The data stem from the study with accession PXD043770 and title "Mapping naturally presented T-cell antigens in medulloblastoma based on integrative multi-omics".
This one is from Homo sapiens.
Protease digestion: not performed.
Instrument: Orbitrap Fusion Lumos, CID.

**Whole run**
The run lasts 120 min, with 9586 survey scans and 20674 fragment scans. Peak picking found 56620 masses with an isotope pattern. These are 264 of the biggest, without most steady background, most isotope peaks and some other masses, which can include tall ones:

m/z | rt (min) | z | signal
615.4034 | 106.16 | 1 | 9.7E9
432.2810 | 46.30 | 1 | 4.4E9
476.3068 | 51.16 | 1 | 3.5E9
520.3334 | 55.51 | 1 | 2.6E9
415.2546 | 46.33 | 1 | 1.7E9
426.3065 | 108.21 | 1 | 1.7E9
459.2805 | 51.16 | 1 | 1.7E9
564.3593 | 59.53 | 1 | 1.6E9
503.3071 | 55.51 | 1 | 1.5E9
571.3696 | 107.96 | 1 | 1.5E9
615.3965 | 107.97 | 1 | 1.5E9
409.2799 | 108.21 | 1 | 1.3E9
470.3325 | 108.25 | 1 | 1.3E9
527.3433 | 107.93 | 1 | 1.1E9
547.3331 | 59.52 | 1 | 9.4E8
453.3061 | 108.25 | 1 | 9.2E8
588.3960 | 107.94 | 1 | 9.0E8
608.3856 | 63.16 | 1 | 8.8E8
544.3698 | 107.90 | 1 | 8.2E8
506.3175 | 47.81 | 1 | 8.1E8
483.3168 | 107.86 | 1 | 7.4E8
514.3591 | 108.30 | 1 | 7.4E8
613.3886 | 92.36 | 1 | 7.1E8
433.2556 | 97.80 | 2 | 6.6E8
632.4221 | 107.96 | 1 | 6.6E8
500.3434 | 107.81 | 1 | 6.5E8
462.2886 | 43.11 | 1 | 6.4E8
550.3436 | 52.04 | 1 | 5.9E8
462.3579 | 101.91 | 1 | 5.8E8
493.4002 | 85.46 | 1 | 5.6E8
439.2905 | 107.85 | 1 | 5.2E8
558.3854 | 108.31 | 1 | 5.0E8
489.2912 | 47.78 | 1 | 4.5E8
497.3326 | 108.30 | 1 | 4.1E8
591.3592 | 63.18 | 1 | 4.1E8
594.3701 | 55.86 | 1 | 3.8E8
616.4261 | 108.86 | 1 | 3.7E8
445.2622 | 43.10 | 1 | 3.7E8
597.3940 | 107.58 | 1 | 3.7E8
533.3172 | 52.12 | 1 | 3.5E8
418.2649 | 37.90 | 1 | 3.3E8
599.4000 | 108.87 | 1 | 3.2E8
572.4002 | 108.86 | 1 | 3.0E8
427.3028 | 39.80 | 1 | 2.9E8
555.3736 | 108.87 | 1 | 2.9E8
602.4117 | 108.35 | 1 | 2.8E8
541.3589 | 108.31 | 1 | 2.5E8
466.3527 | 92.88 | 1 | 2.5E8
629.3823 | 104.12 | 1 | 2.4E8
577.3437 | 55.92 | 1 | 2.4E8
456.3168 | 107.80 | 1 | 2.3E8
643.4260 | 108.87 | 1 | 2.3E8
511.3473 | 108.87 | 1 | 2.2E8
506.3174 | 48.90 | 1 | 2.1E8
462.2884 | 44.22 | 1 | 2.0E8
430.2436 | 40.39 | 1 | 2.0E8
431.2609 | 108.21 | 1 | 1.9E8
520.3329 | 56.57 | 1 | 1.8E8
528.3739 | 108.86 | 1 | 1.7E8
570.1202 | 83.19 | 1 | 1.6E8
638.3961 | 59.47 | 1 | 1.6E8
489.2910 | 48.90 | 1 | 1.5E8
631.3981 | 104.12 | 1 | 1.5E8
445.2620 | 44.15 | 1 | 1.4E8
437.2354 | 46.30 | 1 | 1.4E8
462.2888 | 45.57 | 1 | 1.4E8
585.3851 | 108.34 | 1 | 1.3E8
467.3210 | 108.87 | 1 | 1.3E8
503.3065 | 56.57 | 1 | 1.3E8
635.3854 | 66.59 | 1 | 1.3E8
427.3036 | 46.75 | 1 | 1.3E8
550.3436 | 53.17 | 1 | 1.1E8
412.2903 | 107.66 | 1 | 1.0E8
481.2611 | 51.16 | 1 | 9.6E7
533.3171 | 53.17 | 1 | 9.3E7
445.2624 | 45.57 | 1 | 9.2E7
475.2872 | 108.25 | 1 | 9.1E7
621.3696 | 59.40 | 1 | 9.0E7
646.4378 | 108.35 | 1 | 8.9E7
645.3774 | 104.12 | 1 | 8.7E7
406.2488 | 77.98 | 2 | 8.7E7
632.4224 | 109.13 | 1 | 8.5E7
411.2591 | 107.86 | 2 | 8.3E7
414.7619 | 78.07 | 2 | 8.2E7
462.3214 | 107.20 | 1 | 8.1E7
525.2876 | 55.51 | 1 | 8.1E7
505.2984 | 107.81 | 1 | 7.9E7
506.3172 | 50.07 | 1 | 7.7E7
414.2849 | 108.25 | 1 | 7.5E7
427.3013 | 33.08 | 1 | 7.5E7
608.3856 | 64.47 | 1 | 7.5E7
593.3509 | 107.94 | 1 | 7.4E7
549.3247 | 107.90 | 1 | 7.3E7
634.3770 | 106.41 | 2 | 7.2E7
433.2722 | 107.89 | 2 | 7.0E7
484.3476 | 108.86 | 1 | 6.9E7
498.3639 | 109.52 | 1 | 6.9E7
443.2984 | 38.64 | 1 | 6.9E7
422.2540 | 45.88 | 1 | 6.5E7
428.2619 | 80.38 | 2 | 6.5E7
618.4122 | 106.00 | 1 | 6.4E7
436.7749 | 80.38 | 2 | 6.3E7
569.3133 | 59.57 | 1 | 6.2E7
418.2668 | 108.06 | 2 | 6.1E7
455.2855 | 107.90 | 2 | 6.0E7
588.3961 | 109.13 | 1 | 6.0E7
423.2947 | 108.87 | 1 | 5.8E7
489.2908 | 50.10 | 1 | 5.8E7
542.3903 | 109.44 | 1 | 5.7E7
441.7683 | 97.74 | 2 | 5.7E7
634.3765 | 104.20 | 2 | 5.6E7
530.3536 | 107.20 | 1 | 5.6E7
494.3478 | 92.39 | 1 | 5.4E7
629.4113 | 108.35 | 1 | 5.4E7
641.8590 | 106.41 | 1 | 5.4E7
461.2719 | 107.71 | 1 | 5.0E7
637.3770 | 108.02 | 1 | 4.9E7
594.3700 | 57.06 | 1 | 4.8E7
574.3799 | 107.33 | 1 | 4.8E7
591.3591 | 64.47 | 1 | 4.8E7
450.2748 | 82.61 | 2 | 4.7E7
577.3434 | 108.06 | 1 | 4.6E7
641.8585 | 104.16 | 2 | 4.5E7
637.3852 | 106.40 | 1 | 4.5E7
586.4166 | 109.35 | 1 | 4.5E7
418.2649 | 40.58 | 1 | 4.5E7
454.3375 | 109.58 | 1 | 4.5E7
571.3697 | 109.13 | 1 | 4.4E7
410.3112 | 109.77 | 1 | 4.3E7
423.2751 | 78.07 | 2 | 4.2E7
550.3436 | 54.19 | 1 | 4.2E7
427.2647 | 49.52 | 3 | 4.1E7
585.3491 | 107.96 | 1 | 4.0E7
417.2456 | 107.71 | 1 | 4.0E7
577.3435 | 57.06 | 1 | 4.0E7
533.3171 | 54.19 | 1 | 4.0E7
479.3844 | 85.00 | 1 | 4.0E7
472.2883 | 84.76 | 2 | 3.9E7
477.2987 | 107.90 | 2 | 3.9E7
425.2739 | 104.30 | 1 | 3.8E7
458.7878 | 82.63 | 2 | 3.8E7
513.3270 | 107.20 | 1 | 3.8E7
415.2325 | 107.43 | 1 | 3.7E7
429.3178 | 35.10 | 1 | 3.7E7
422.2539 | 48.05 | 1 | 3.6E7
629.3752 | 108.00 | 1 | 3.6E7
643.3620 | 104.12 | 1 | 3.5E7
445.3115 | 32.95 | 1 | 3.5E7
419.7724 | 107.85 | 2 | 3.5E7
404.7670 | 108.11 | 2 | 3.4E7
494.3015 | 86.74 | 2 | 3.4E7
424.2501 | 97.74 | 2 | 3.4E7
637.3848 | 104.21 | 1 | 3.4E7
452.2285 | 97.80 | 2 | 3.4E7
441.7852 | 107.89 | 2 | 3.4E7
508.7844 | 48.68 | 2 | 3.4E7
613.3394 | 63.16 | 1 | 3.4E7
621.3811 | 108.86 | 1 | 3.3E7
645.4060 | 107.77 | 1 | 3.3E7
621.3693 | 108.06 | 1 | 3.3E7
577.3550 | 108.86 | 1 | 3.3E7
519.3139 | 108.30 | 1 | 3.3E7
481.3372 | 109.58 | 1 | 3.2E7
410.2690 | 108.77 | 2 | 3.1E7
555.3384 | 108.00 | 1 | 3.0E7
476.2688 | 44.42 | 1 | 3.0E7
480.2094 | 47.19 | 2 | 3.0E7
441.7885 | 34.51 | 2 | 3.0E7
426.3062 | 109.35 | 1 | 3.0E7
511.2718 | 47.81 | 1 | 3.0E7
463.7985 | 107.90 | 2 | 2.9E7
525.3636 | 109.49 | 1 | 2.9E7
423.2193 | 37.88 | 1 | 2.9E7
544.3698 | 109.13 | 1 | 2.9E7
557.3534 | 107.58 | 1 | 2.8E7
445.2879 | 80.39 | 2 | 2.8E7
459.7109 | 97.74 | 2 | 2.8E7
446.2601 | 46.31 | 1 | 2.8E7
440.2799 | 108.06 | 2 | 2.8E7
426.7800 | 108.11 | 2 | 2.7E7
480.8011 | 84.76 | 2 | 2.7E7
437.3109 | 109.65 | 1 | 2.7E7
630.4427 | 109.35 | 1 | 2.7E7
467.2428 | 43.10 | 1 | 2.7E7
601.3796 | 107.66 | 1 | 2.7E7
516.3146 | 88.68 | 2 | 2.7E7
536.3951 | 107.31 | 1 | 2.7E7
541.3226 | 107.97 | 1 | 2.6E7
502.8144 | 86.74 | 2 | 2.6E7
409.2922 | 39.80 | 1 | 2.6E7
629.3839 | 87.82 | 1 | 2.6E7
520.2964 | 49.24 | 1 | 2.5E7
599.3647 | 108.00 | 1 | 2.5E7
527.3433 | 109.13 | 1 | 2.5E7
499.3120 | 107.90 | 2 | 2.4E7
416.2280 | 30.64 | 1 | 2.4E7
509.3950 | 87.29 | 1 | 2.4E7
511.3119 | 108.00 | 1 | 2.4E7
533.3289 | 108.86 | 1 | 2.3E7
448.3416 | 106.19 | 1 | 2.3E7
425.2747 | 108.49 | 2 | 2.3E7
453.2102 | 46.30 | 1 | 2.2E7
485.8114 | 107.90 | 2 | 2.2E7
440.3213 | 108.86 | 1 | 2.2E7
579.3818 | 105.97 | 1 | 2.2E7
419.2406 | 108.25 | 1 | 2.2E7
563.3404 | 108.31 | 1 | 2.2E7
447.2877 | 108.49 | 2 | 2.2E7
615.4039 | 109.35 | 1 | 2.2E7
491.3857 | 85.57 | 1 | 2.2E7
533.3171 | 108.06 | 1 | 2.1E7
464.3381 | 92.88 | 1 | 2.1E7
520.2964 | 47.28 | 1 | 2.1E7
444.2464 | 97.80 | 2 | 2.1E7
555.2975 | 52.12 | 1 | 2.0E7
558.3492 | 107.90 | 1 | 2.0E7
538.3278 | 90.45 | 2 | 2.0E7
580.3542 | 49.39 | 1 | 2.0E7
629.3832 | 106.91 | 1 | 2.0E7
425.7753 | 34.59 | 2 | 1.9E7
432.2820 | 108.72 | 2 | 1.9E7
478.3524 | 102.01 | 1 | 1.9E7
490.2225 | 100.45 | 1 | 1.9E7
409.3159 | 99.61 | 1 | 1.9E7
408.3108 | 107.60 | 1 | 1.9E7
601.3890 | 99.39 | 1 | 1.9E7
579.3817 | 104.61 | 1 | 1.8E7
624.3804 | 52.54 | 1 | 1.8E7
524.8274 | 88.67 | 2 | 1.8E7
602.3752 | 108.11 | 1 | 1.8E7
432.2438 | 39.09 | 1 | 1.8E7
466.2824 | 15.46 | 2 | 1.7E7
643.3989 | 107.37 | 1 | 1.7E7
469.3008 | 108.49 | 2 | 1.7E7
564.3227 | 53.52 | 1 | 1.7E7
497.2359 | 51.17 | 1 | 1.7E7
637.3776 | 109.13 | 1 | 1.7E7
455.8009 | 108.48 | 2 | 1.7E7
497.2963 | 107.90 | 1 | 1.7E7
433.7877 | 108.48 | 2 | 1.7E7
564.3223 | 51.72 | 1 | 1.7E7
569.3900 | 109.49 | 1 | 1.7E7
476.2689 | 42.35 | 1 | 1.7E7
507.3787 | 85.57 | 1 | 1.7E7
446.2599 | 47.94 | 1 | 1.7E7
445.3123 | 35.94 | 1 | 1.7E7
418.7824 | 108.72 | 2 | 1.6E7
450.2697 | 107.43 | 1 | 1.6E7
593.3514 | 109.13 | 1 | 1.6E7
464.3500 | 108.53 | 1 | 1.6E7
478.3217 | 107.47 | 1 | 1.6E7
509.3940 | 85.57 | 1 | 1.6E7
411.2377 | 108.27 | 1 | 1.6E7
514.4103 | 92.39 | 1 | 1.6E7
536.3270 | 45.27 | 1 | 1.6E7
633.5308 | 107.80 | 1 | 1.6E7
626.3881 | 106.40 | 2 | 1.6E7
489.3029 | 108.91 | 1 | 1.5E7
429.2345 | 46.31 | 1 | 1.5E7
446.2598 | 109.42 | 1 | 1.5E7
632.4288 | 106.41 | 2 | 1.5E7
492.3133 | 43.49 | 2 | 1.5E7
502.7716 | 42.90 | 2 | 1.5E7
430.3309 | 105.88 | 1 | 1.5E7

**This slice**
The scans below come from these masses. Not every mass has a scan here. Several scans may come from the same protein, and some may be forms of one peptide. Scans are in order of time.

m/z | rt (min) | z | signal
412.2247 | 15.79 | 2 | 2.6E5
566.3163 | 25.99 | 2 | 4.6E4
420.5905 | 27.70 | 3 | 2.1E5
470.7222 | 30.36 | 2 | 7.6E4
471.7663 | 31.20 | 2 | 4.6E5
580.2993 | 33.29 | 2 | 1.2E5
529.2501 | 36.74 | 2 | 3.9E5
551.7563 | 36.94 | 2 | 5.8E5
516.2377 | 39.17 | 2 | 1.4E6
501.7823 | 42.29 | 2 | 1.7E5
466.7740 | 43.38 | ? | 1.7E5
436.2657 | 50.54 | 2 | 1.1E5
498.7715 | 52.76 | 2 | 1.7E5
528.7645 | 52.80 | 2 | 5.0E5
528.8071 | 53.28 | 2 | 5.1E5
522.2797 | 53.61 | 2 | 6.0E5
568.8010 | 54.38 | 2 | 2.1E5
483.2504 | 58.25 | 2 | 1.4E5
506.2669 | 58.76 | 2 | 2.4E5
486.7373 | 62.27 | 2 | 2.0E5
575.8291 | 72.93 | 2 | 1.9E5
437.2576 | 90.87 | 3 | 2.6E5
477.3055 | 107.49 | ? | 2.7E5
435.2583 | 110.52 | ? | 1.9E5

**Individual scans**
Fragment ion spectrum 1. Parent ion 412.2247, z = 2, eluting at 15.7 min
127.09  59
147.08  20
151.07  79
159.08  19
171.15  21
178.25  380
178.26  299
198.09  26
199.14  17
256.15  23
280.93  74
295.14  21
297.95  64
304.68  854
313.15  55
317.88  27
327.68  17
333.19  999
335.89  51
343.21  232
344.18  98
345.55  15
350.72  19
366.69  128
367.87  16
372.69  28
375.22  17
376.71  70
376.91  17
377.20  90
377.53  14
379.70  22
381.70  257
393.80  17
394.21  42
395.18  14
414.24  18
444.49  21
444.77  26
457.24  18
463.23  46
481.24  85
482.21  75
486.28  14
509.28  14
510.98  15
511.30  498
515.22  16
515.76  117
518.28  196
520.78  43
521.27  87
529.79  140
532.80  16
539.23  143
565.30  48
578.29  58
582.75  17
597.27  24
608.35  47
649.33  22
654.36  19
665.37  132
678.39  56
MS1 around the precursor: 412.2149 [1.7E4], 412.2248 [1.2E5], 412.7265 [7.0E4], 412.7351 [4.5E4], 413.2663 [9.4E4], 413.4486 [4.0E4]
Possible identities:
1) ASGPPAPAR 0.99
Explained peaks: b2 at 159.08 | b3-18 at 198.09 | y5^2+ at 256.15 | b4-18 at 295.14 | y6^2+ at 304.68 | b4 at 313.15 | y7^2+ at 333.19 | y3 at 343.21 | y8^2+ at 376.71 | y4 at 414.24 | b6-18 at 463.23 | b6 at 481.24 | y5 at 511.30 | b7 at 578.29 | y6 at 608.35 | b8 at 649.33 | y7 at 665.37

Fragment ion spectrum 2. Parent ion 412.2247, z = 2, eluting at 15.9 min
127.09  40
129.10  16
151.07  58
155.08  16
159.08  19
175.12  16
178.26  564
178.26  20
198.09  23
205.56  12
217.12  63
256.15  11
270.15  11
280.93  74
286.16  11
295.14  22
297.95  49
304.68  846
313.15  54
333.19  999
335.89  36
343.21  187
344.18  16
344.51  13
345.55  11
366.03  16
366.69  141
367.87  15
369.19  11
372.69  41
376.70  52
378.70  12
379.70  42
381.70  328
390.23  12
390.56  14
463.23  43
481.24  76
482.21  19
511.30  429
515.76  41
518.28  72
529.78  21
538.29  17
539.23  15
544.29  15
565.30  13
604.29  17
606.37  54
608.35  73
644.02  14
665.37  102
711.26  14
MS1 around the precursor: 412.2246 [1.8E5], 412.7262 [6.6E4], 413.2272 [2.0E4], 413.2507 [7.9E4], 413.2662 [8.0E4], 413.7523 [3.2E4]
The same precursor as scan 1 and at about the same time. The peaks in common include scan 1's y3, y5, y5^2+, y6, y6^2+, y7, y7^2+ and y8^2+.
Possible identities:
1) ASGPPAPAR 0.99
Explained peaks: int. GP-28 at 127.09 | int. GP at 155.08 | b2 at 159.08 | y1 at 175.12 | b3-18 at 198.09 | y5^2+ at 256.15 | b4-18 at 295.14 | y6^2+ at 304.68 | b4 at 313.15 | y7^2+ at 333.19 | y3 at 343.21 | y8^2+ at 376.70 | b6-18 at 463.23 | b6 at 481.24 | y5 at 511.30 | y6 at 608.35 | y7 at 665.37

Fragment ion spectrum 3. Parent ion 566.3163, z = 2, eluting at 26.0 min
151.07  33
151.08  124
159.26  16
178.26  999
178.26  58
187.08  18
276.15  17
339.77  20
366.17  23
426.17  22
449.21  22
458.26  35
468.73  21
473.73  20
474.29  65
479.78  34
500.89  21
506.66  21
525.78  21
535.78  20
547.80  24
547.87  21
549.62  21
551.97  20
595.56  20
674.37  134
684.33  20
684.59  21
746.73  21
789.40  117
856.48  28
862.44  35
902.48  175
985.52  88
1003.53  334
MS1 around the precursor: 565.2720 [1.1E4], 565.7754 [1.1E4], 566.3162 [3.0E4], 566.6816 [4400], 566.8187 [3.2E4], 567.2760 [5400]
Possible identities:
1) KTLDAEVVEK 0.99
Explained peaks: y2 at 276.15 | b4 at 458.26 | y4 at 474.29 | y6 at 674.37 | y7 at 789.40 | b8 at 856.48 | y8 at 902.48 | b9 at 985.52 | y9 at 1003.53

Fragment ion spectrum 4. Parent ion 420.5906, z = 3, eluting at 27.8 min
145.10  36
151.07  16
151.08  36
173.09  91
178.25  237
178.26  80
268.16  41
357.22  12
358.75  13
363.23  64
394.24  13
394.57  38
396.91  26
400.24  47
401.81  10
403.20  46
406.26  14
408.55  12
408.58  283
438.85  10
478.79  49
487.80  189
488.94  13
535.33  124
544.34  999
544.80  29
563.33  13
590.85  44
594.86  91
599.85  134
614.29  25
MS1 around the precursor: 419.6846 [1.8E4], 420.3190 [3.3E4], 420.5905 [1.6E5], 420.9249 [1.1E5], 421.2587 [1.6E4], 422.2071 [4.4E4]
Possible identities:
1) ATLEETLVKKK 0.90
Explained peaks: a2 at 145.10 | b2 at 173.09 | b3-18 at 268.16 | y6^2+ at 358.75 | y9^3+ at 363.23 | y10^3+ at 396.91 | y8-18^2+ at 478.79 | y8^2+ at 487.80 | y9-18^2+ at 535.33 | y9^2+ at 544.34 | y10^2+ at 594.86

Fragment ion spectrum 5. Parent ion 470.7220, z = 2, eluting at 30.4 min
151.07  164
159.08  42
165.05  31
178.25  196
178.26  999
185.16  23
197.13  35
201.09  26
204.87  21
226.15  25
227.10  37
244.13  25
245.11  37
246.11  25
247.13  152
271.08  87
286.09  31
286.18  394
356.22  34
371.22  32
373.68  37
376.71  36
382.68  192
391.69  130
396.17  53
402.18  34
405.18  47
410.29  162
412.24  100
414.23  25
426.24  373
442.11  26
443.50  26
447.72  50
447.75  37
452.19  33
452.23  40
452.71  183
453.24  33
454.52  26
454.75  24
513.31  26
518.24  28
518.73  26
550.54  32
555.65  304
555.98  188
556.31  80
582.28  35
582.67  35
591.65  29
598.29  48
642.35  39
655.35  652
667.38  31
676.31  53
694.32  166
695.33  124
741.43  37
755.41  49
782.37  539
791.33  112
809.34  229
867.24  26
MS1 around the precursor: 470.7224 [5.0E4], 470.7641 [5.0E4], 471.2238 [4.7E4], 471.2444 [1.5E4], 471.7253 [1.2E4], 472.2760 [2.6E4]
Possible identities:
1) SASPHDVDL 0.99
Explained peaks: b2 at 159.08 | b3 at 246.11 | y2 at 247.13 | y7-18^2+ at 382.68 | y7^2+ at 391.69 | b8-18^2+ at 396.17 | b8^2+ at 405.18 | y5 at 598.29 | b7-18 at 676.31 | b7 at 694.32 | y6 at 695.33 | y7 at 782.37 | b8-18 at 791.33 | b8 at 809.34

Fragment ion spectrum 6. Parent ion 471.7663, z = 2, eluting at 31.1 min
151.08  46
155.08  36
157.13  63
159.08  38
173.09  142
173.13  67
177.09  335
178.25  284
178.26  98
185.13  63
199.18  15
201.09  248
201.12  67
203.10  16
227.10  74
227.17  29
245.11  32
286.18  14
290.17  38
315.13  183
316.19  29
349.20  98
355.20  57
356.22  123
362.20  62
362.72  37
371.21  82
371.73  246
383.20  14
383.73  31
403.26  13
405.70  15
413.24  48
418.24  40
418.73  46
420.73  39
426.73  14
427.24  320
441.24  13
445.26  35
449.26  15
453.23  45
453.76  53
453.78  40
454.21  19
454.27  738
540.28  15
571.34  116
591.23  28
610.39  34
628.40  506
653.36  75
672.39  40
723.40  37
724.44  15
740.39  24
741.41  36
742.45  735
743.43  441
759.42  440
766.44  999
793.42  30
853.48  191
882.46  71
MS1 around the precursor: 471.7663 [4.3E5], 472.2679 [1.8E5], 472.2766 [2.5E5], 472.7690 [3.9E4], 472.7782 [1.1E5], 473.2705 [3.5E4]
Possible identities:
1) AENPKLISA 0.99
Explained peaks: y2-18 at 159.08 | a2 at 173.09 | int. IS-28 at 173.13 | y2 at 177.09 | int. LI-28 at 199.18 | b2 at 201.09 | int. IS at 201.12 | int. LI at 227.17 | y3 at 290.17 | b3 at 315.13 | y7-18^2+ at 362.72 | y7^2+ at 371.73 | b7^2+ at 383.73 | y4 at 403.26 | b8-18^2+ at 418.24 | b8-17^2+ at 418.73 | b8^2+ at 427.24 | b5 at 540.28 | y6-18 at 610.39 | y6 at 628.40 | b6 at 653.36 | y7-18 at 724.44 | y7 at 742.45 | b7 at 766.44 | b8 at 853.48

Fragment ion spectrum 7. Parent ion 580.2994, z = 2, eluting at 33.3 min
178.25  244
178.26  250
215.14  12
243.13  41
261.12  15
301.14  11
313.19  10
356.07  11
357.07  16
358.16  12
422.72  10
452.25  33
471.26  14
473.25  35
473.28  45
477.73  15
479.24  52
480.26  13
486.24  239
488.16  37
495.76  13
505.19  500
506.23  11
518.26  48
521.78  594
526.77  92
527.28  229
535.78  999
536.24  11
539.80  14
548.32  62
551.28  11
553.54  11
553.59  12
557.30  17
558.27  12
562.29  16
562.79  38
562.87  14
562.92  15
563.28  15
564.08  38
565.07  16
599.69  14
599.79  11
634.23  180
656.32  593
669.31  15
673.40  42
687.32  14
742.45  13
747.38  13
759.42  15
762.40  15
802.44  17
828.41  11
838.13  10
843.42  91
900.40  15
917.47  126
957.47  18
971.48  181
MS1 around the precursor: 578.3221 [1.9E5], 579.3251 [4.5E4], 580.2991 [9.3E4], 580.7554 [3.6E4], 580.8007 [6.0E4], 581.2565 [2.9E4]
Possible identities:
1) IEDEVTRQVA 0.99
Explained peaks: a2 at 215.14 | b2 at 243.13 | b3 at 358.16 | y4 at 473.28 | b8-17^2+ at 477.73 | b8^2+ at 486.24 | b9-18^2+ at 526.77 | b9^2+ at 535.78 | y5-17 at 557.30 | b6-18 at 669.31 | y6 at 673.40 | b6 at 687.32 | y7 at 802.44 | b7 at 843.42 | y8 at 917.47 | b8 at 971.48

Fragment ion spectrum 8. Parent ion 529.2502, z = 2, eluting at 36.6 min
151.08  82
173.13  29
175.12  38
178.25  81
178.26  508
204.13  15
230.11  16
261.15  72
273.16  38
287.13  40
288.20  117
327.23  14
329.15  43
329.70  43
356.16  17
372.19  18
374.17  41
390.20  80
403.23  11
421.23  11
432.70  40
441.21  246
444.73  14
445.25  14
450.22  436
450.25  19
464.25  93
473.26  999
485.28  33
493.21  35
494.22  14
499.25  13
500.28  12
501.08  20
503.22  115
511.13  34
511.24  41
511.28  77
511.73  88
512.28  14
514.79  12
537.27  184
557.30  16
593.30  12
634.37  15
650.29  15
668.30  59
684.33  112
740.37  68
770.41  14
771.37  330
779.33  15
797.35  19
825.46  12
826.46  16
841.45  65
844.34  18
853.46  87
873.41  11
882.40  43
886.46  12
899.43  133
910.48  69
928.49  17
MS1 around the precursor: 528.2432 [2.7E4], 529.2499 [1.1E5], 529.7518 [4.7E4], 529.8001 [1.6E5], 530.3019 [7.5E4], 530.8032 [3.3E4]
Possible identities:
1) SAQSFFENK 0.99
Explained peaks: y2 at 261.15 | b3 at 287.13 | b4-18 at 356.16 | y3-18 at 372.19 | b4 at 374.17 | y3 at 390.20 | y7-18^2+ at 441.21 | y7^2+ at 450.22 | b5-18 at 503.22 | y4 at 537.27 | b6-18 at 650.29 | b6 at 668.30 | y5 at 684.33 | b7-18 at 779.33 | b7 at 797.35 | y7-17 at 882.40 | y7 at 899.43

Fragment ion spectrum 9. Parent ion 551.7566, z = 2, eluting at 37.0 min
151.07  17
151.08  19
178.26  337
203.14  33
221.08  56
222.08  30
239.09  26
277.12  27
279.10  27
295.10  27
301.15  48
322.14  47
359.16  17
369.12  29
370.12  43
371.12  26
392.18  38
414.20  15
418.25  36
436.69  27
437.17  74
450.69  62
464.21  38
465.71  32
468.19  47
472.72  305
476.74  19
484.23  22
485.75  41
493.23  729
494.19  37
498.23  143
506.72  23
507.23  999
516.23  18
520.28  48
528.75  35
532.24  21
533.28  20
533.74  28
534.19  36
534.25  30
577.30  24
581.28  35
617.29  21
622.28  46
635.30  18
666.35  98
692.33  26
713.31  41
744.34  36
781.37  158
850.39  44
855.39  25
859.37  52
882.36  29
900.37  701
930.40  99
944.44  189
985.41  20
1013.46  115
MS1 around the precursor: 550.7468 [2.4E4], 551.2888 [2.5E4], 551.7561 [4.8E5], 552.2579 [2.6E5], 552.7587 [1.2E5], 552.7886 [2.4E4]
Possible identities:
1) SAYDGKDYIA 0.99
Explained peaks: y2 at 203.14 | int. YD at 279.10 | int. DGK at 301.15 | b3 at 322.14 | int. DYI at 392.18 | b4 at 437.17 | b8^2+ at 450.69 | int. YDGK at 464.21 | y8^2+ at 472.72 | b5 at 494.19 | b9-18^2+ at 498.23 | b9^2+ at 507.23 | int. KDYI at 520.28 | b6 at 622.28 | y6 at 666.35 | y7 at 781.37 | b8-18 at 882.36 | b8 at 900.37 | y8 at 944.44 | b9 at 1013.46

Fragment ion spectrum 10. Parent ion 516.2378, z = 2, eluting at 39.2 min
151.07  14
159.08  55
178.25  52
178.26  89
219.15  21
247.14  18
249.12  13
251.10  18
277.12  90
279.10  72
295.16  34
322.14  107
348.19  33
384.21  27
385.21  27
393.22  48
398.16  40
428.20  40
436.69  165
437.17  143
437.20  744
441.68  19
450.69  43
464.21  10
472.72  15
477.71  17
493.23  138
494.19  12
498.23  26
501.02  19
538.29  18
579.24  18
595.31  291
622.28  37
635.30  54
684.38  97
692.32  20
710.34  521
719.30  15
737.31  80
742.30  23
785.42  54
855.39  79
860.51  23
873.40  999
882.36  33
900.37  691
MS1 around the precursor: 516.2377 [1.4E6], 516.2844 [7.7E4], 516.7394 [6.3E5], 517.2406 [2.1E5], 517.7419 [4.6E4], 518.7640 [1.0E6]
Against scan 9, the neutral mass is about 71.04 Da lighter. The peaks in common include that scan's b3, b4, b5, b6, b8 and b8^2+. Moved by the same mass, divided by the ion's charge: that scan's y6 to 595.31 (y5 here), y7 to 710.34 (y6 here), y8 to 873.40 (y7 here), y8^2+ to 437.20 (y7^2+ here).
Possible identities:
1) SAYDGKDYI 0.99
Explained peaks: b2 at 159.08 | int. YD-28 at 251.10 | int. YD at 279.10 | y2 at 295.16 | b3 at 322.14 | y7-18^2+ at 428.20 | b4 at 437.17 | y7^2+ at 437.20 | b8-18^2+ at 441.68 | b8^2+ at 450.69 | int. YDGK at 464.21 | y8^2+ at 472.72 | b5 at 494.19 | y4 at 538.29 | y5 at 595.31 | b6 at 622.28 | y6-18 at 692.32 | y6 at 710.34 | b7-18 at 719.30 | b7 at 737.31 | y7-18 at 855.39 | y7 at 873.40 | b8-18 at 882.36 | b8 at 900.37

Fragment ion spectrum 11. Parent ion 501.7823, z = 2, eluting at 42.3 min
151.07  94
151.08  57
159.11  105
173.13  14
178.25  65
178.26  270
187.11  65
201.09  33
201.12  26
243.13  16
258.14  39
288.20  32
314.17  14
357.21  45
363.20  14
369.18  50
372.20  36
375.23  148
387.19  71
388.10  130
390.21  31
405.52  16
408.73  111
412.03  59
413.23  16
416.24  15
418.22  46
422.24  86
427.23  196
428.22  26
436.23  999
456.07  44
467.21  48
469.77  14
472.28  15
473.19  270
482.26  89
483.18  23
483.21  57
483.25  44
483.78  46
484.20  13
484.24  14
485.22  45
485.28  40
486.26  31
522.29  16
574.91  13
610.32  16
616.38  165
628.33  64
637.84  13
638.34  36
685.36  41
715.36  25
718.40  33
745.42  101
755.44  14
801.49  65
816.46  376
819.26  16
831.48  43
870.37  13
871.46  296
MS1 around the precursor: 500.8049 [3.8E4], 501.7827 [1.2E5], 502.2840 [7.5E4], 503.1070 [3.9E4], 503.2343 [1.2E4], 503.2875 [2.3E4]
Possible identities:
1) SVAELQSRL 0.99
Explained peaks: a2 at 159.11 | b2 at 187.11 | int. AE at 201.09 | int. EL at 243.13 | b3 at 258.14 | y2 at 288.20 | int. AEL at 314.17 | b4-18 at 369.18 | y3 at 375.23 | b4 at 387.19 | y7^2+ at 408.73 | b8-18^2+ at 427.23 | b8^2+ at 436.23 | b5-18 at 482.26 | y4-18 at 485.28 | y4-17 at 486.26 | b6-18 at 610.32 | y5 at 616.38 | b6 at 628.33 | b7 at 715.36 | y6 at 745.42 | y7 at 816.46 | b8 at 871.46

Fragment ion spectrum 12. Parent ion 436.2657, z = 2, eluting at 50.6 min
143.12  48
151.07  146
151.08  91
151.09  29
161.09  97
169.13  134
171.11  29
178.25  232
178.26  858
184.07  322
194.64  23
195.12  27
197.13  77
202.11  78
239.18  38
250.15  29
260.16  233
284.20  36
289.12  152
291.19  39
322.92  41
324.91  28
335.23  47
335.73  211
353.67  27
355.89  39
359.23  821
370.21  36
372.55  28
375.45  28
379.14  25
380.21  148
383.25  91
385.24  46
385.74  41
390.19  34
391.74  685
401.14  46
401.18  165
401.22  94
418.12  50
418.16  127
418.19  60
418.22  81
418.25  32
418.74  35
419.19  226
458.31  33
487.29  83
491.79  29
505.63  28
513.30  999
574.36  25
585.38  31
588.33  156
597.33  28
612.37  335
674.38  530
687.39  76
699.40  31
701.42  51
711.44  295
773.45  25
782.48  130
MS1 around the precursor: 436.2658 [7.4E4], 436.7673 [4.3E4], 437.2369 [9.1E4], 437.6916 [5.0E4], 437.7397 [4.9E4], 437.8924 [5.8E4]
Possible identities:
1) AVITGAVVAA 0.99
Explained peaks: a2 at 143.12 | y2 at 161.09 | b2 at 171.11 | y3 at 260.16 | b3 at 284.20 | y4 at 359.23 | b4 at 385.24 | y6 at 487.29 | b6 at 513.30 | y7 at 588.33 | b7 at 612.37 | y8 at 701.42 | b8 at 711.44 | b9 at 782.48

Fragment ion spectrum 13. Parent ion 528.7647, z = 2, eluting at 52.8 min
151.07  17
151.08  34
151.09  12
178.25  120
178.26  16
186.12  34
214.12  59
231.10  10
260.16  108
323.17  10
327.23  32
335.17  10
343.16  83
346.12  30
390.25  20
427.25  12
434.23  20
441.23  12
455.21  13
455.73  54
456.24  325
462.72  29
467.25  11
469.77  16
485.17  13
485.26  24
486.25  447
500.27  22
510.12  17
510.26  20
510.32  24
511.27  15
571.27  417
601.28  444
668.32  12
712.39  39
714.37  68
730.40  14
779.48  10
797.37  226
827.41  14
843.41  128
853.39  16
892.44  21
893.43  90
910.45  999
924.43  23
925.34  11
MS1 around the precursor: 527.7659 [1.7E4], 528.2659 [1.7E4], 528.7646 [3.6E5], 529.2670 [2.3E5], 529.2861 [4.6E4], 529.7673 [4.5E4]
Possible identities:
1) NVEIDPEIQ 0.85
2) NVELDPEIQ 0.10
Leucine and isoleucine cannot be told apart here.
Explained peaks, assuming the first: a2 at 186.12 | b2 at 214.12 | y2 at 260.16 | b3 at 343.16 | int. EIDP at 455.21 | b4 at 456.24 | y4 at 486.25 | b5 at 571.27 | y5 at 601.28 | b6 at 668.32 | y6 at 714.37 | b7 at 797.37 | y7 at 843.41 | b8-18 at 892.44 | b8-17 at 893.43 | b8 at 910.45

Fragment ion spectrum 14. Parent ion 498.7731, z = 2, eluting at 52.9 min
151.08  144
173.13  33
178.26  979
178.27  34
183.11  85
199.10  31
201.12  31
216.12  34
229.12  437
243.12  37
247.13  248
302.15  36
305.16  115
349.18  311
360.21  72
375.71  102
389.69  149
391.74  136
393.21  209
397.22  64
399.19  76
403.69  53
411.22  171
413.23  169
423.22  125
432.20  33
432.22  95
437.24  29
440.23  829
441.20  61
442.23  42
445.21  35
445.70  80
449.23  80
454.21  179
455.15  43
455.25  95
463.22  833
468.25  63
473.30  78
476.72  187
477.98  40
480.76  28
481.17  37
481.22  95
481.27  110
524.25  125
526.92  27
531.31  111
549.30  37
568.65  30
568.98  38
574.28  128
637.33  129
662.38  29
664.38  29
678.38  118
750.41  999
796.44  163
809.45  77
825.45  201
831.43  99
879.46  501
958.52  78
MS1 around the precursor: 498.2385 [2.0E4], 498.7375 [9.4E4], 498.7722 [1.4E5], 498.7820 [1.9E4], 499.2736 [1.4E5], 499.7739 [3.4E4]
Possible identities:
1) HTVGELIEV 0.80
Explained peaks: y2-18 at 229.12 | y2 at 247.13 | y3 at 360.21 | b7^2+ at 375.71 | b8^2+ at 440.23 | y4 at 473.30 | b5 at 524.25 | b6 at 637.33 | b7 at 750.41 | b8 at 879.46

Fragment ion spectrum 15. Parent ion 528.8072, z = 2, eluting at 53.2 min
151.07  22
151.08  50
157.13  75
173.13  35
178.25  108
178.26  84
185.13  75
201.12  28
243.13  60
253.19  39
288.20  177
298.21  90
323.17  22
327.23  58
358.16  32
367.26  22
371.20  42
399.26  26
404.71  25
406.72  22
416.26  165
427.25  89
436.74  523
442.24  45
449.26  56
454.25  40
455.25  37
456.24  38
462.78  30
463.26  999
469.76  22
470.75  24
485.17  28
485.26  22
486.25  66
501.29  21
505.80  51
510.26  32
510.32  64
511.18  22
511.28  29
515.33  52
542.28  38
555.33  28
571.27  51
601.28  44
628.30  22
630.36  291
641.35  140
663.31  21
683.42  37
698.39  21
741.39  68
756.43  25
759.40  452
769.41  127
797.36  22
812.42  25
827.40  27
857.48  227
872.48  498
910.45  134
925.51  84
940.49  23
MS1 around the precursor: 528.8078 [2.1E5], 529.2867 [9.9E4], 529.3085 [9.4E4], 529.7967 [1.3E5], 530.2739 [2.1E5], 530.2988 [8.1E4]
Possible identities:
1) AIIEDVQRL 0.99
Explained peaks: a2 at 157.13 | b2 at 185.13 | int. IE at 243.13 | y2 at 288.20 | b3 at 298.21 | int. IED at 358.16 | y6-18^2+ at 371.20 | a4 at 399.26 | y3 at 416.26 | b4 at 427.25 | y7^2+ at 436.74 | b8-18^2+ at 454.25 | b8^2+ at 463.26 | y4 at 515.33 | b5 at 542.28 | y5 at 630.36 | b6 at 641.35 | y6-18 at 741.39 | y6 at 759.40 | b7 at 769.41 | y7 at 872.48 | b8 at 925.51
Probably co-isolated: NVELDPEIQ, charge 2, m/z 528.76; its peaks: b4 at 456.24 | y4 at 486.25 | b5 at 571.27 | y5 at 601.28 | b7 at 797.36 | b8 at 910.45

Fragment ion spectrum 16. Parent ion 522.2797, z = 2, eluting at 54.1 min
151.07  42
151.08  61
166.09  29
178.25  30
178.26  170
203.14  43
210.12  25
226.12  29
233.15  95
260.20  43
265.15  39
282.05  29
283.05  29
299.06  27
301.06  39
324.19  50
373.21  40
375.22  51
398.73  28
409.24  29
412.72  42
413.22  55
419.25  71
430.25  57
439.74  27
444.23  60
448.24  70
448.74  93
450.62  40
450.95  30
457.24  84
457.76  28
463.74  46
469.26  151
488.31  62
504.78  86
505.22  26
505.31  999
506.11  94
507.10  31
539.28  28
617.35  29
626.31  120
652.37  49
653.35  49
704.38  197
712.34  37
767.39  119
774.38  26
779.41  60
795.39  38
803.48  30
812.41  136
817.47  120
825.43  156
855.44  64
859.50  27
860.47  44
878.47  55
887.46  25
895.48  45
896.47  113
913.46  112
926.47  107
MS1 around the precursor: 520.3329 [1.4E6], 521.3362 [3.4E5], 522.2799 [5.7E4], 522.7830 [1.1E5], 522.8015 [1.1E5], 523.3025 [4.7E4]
Possible identities:
1) EPLAPRDVF 0.90
Explained peaks: y1 at 166.09 | y2 at 265.15 | y7^2+ at 409.24 | b8^2+ at 439.74 | y8^2+ at 457.76 | y6 at 704.38 | b7 at 779.41 | y7 at 817.47 | b8-18 at 860.47 | b8 at 878.47
Probably co-isolated: GVIDGHIYAV, charge 2, m/z 522.28; its peaks: y7 at 774.38 | b8 at 855.44 | y8 at 887.46 | b9 at 926.47

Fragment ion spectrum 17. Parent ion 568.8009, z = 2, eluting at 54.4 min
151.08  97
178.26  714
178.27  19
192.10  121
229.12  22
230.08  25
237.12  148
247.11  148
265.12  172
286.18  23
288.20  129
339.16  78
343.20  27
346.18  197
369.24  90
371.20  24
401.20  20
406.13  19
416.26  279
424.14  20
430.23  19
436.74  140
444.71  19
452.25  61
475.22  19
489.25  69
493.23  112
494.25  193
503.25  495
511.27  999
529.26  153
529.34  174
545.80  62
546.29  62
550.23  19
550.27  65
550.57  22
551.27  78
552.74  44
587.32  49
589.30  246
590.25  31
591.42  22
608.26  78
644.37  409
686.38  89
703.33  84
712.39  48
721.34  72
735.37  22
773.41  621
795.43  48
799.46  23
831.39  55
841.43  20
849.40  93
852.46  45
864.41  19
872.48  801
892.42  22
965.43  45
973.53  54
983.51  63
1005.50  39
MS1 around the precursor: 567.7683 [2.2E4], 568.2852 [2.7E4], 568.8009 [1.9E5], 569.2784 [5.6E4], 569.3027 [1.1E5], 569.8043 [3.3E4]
Possible identities:
1) YTVEDIQRL 0.99
Explained peaks: int. VE at 229.12 | a2 at 237.12 | b2-18 at 247.11 | b2 at 265.12 | y2 at 288.20 | b3-18 at 346.18 | y3 at 416.26 | y7^2+ at 436.74 | b4-18 at 475.22 | b4 at 493.23 | b8-18^2+ at 494.25 | b8^2+ at 503.25 | y4 at 529.34 | b5-18 at 590.25 | b5 at 608.26 | y5 at 644.37 | b6-18 at 703.33 | b6 at 721.34 | y6 at 773.41 | b7-18 at 831.39 | b7 at 849.40 | y7 at 872.48 | y8 at 973.53 | b8 at 1005.50

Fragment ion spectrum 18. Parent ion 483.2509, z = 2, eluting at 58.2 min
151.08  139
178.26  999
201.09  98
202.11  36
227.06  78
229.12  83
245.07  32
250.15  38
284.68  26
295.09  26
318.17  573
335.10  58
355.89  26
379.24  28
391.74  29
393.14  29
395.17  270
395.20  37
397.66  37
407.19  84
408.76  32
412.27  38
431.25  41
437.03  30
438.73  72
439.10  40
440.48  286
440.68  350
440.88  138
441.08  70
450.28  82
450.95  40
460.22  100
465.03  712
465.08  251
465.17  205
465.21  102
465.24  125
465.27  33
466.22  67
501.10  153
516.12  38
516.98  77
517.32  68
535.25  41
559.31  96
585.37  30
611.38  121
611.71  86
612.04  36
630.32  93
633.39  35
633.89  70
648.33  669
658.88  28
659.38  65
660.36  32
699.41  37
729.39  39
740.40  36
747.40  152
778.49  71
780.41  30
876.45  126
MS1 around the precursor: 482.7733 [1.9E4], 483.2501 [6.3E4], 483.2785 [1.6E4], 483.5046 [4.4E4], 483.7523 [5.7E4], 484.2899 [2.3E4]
Possible identities:
1) ASFTAGIVEA 0.99
Explained peaks: y2-18 at 201.09 | y3 at 318.17 | b4 at 407.19 | y4 at 431.25 | b5-18 at 460.22 | b6 at 535.25 | y6 at 559.31 | b7-18 at 630.32 | b7 at 648.33 | y7 at 660.36 | b8-18 at 729.39 | b8 at 747.40 | b9 at 876.45

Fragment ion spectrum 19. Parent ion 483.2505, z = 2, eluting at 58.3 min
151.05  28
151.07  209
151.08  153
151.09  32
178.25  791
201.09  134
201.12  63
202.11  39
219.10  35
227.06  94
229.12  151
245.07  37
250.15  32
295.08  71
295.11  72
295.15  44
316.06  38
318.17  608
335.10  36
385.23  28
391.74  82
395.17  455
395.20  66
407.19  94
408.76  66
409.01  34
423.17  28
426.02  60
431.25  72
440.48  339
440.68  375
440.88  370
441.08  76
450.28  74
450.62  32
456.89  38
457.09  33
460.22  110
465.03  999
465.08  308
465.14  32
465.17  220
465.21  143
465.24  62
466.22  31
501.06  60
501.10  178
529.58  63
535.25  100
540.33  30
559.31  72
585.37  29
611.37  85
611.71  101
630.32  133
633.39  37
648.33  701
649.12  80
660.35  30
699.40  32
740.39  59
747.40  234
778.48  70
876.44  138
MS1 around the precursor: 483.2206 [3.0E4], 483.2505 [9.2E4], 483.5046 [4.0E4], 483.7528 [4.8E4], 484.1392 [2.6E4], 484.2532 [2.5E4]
The same precursor as scan 18 and at about the same time. Shared peaks include that scan's b6, b7, b8, b9, y3, y4, y6 and y7.
Possible identities:
1) ASFTAGIVEA 0.99
Explained peaks: y2-18 at 201.09 | y2 at 219.10 | y3 at 318.17 | b4 at 407.19 | y4 at 431.25 | b5-18 at 460.22 | b6 at 535.25 | y6 at 559.31 | b7-18 at 630.32 | b7 at 648.33 | y7 at 660.35 | b8 at 747.40 | b9 at 876.44

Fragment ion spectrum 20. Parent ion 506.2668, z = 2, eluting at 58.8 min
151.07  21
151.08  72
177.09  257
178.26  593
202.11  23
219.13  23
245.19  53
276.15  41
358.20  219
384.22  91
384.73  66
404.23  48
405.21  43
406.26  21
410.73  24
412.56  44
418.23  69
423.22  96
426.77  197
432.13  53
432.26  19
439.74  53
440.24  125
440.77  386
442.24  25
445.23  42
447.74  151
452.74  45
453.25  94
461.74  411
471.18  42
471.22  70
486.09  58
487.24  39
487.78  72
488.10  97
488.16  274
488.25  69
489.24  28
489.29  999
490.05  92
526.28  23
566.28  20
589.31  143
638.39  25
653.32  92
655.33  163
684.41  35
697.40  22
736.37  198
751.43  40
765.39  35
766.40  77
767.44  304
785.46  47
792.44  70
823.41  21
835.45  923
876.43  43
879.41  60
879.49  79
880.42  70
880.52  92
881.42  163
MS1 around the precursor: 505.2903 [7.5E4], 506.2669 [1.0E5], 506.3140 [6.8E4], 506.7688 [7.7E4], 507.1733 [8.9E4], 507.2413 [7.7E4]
Possible identities:
1) GDRIFFVSA 0.99
Explained peaks: y2 at 177.09 | y3 at 276.15 | y4-18 at 405.21 | b7^2+ at 418.23 | y4 at 423.22 | b4 at 442.24 | b8-18^2+ at 452.74 | b8^2+ at 461.74 | b5 at 589.31 | b6 at 736.37 | b7 at 835.45

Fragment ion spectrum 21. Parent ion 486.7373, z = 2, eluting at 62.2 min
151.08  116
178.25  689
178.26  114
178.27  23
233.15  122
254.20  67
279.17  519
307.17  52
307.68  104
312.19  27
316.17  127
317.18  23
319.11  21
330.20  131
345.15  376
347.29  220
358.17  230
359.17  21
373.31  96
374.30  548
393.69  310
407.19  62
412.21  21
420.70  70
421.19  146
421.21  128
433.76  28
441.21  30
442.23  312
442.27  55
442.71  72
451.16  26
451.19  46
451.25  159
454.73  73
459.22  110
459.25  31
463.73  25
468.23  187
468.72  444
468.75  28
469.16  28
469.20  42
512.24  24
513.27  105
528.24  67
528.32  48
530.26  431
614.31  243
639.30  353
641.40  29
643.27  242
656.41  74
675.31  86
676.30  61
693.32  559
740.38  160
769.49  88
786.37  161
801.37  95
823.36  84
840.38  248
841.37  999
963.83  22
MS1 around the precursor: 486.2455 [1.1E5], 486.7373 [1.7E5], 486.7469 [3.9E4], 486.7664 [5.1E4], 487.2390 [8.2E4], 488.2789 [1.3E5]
Possible identities:
1) APFPDDPTL 0.99
Explained peaks: y2 at 233.15 | y3-18 at 312.19 | b3 at 316.17 | y3 at 330.20 | b5 at 528.24 | y6-18 at 639.30 | b6 at 643.27 | y7-18 at 786.37 | b8-18 at 823.36 | b8 at 841.37
Probably co-isolated: GQATTAYFL, charge 2, m/z 486.25; its peaks: y2 at 279.17 | b4 at 358.17 | y3 at 442.23 | b5 at 459.22 | y4 at 513.27 | b6 at 530.26 | b7 at 693.32 | b8 at 840.38

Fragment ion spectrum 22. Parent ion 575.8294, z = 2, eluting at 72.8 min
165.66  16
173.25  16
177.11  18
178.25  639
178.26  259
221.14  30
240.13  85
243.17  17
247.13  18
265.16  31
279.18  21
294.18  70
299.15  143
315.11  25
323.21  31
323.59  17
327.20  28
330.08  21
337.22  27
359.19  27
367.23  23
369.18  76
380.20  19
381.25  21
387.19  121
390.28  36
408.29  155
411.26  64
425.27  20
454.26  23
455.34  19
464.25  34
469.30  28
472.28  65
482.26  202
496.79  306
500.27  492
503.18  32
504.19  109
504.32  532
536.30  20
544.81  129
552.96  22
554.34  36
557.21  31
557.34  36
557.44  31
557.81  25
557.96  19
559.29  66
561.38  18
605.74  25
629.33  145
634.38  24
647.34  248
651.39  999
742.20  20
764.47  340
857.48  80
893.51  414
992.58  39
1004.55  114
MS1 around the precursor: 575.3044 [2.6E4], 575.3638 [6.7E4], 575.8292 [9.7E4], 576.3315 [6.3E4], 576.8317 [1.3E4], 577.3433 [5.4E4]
Possible identities:
1) GTVEIFPIFK 0.99
Explained peaks: b3-18 at 240.13 | y2 at 294.18 | a4 at 359.19 | b4-18 at 369.18 | b4 at 387.19 | a5 at 472.28 | b5-18 at 482.26 | y8^2+ at 496.79 | b5 at 500.27 | y4 at 504.32 | b6-18 at 629.33 | b6 at 647.34 | y5 at 651.39 | y6 at 764.47 | b8 at 857.48 | y7 at 893.51 | y8 at 992.58 | b9 at 1004.55

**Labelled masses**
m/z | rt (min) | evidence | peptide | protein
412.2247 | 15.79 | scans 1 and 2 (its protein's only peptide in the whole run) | ASGPPAPAR | NEUROG1 (rests on one peptide)
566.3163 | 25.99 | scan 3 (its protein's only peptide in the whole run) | KTLDAEVVEK | NELFA (rests on one peptide)
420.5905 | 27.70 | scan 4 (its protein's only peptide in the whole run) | ATLEETLVKKK | PINX1 (rests on one peptide)
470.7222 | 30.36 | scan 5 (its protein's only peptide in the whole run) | SASPHDVDL | MAP1S (rests on one peptide)
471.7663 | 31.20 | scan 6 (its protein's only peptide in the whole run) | AENPKLISA | DHX57 (rests on one peptide)
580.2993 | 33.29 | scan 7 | IEDEVTRQVA | MACF1 (or a close relative)
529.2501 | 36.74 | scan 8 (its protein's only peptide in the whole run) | SAQSFFENK | YME1L1 (rests on one peptide)
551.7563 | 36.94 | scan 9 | SAYDGKDYIA | HLA-C
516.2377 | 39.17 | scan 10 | SAYDGKDYI | HLA-C
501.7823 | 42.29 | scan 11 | SVAELQSRL | TRAPPC5
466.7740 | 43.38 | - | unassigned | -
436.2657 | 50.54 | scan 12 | AVITGAVVAA | HLA-A
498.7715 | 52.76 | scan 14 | HTVGELIEV (uncertain) | -
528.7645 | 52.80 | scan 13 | NVEIDPEIQ | KRT1 (or a close relative), a contaminant
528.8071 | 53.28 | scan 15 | AIIEDVQRL | ASAP1
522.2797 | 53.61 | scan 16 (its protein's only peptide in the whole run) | EPLAPRDVF | LFNG (rests on one peptide)
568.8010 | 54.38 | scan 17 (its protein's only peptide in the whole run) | YTVEDIQRL | DAPK1 (rests on one peptide)
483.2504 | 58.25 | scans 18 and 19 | ASFTAGIVEA | TRAPPC5
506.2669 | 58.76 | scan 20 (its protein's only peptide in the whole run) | GDRIFFVSA | MFN2 (rests on one peptide)
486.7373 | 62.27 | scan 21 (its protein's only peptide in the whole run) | APFPDDPTL | ASTN1 (rests on one peptide)
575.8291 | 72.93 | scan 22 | GTVEIFPIFK | MACF1
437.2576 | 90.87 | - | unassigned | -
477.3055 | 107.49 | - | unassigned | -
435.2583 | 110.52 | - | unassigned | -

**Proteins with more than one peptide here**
- Scans 7 and 22: 2 peptides of Microtubule-actin cross-linking factor 1, isoforms 1/2/3/4/5 (MACF1, Q9UPN3). These scans cover residues 1555-1564 and 7122-7131 of its 7388 residues. 1 of the peptides could also come from a close relative.
- Scans 9 and 10: 2 peptides of HLA class I histocompatibility antigen, C alpha chain (HLA-C, P10321). These scans cover residues 140-149 of its 366 residues.
- Scans 11, 18 and 19: 2 peptides of Trafficking protein particle complex subunit 5 (TRAPPC5, Q8IUR0). These scans cover residues 46-54 and 140-149 of its 188 residues.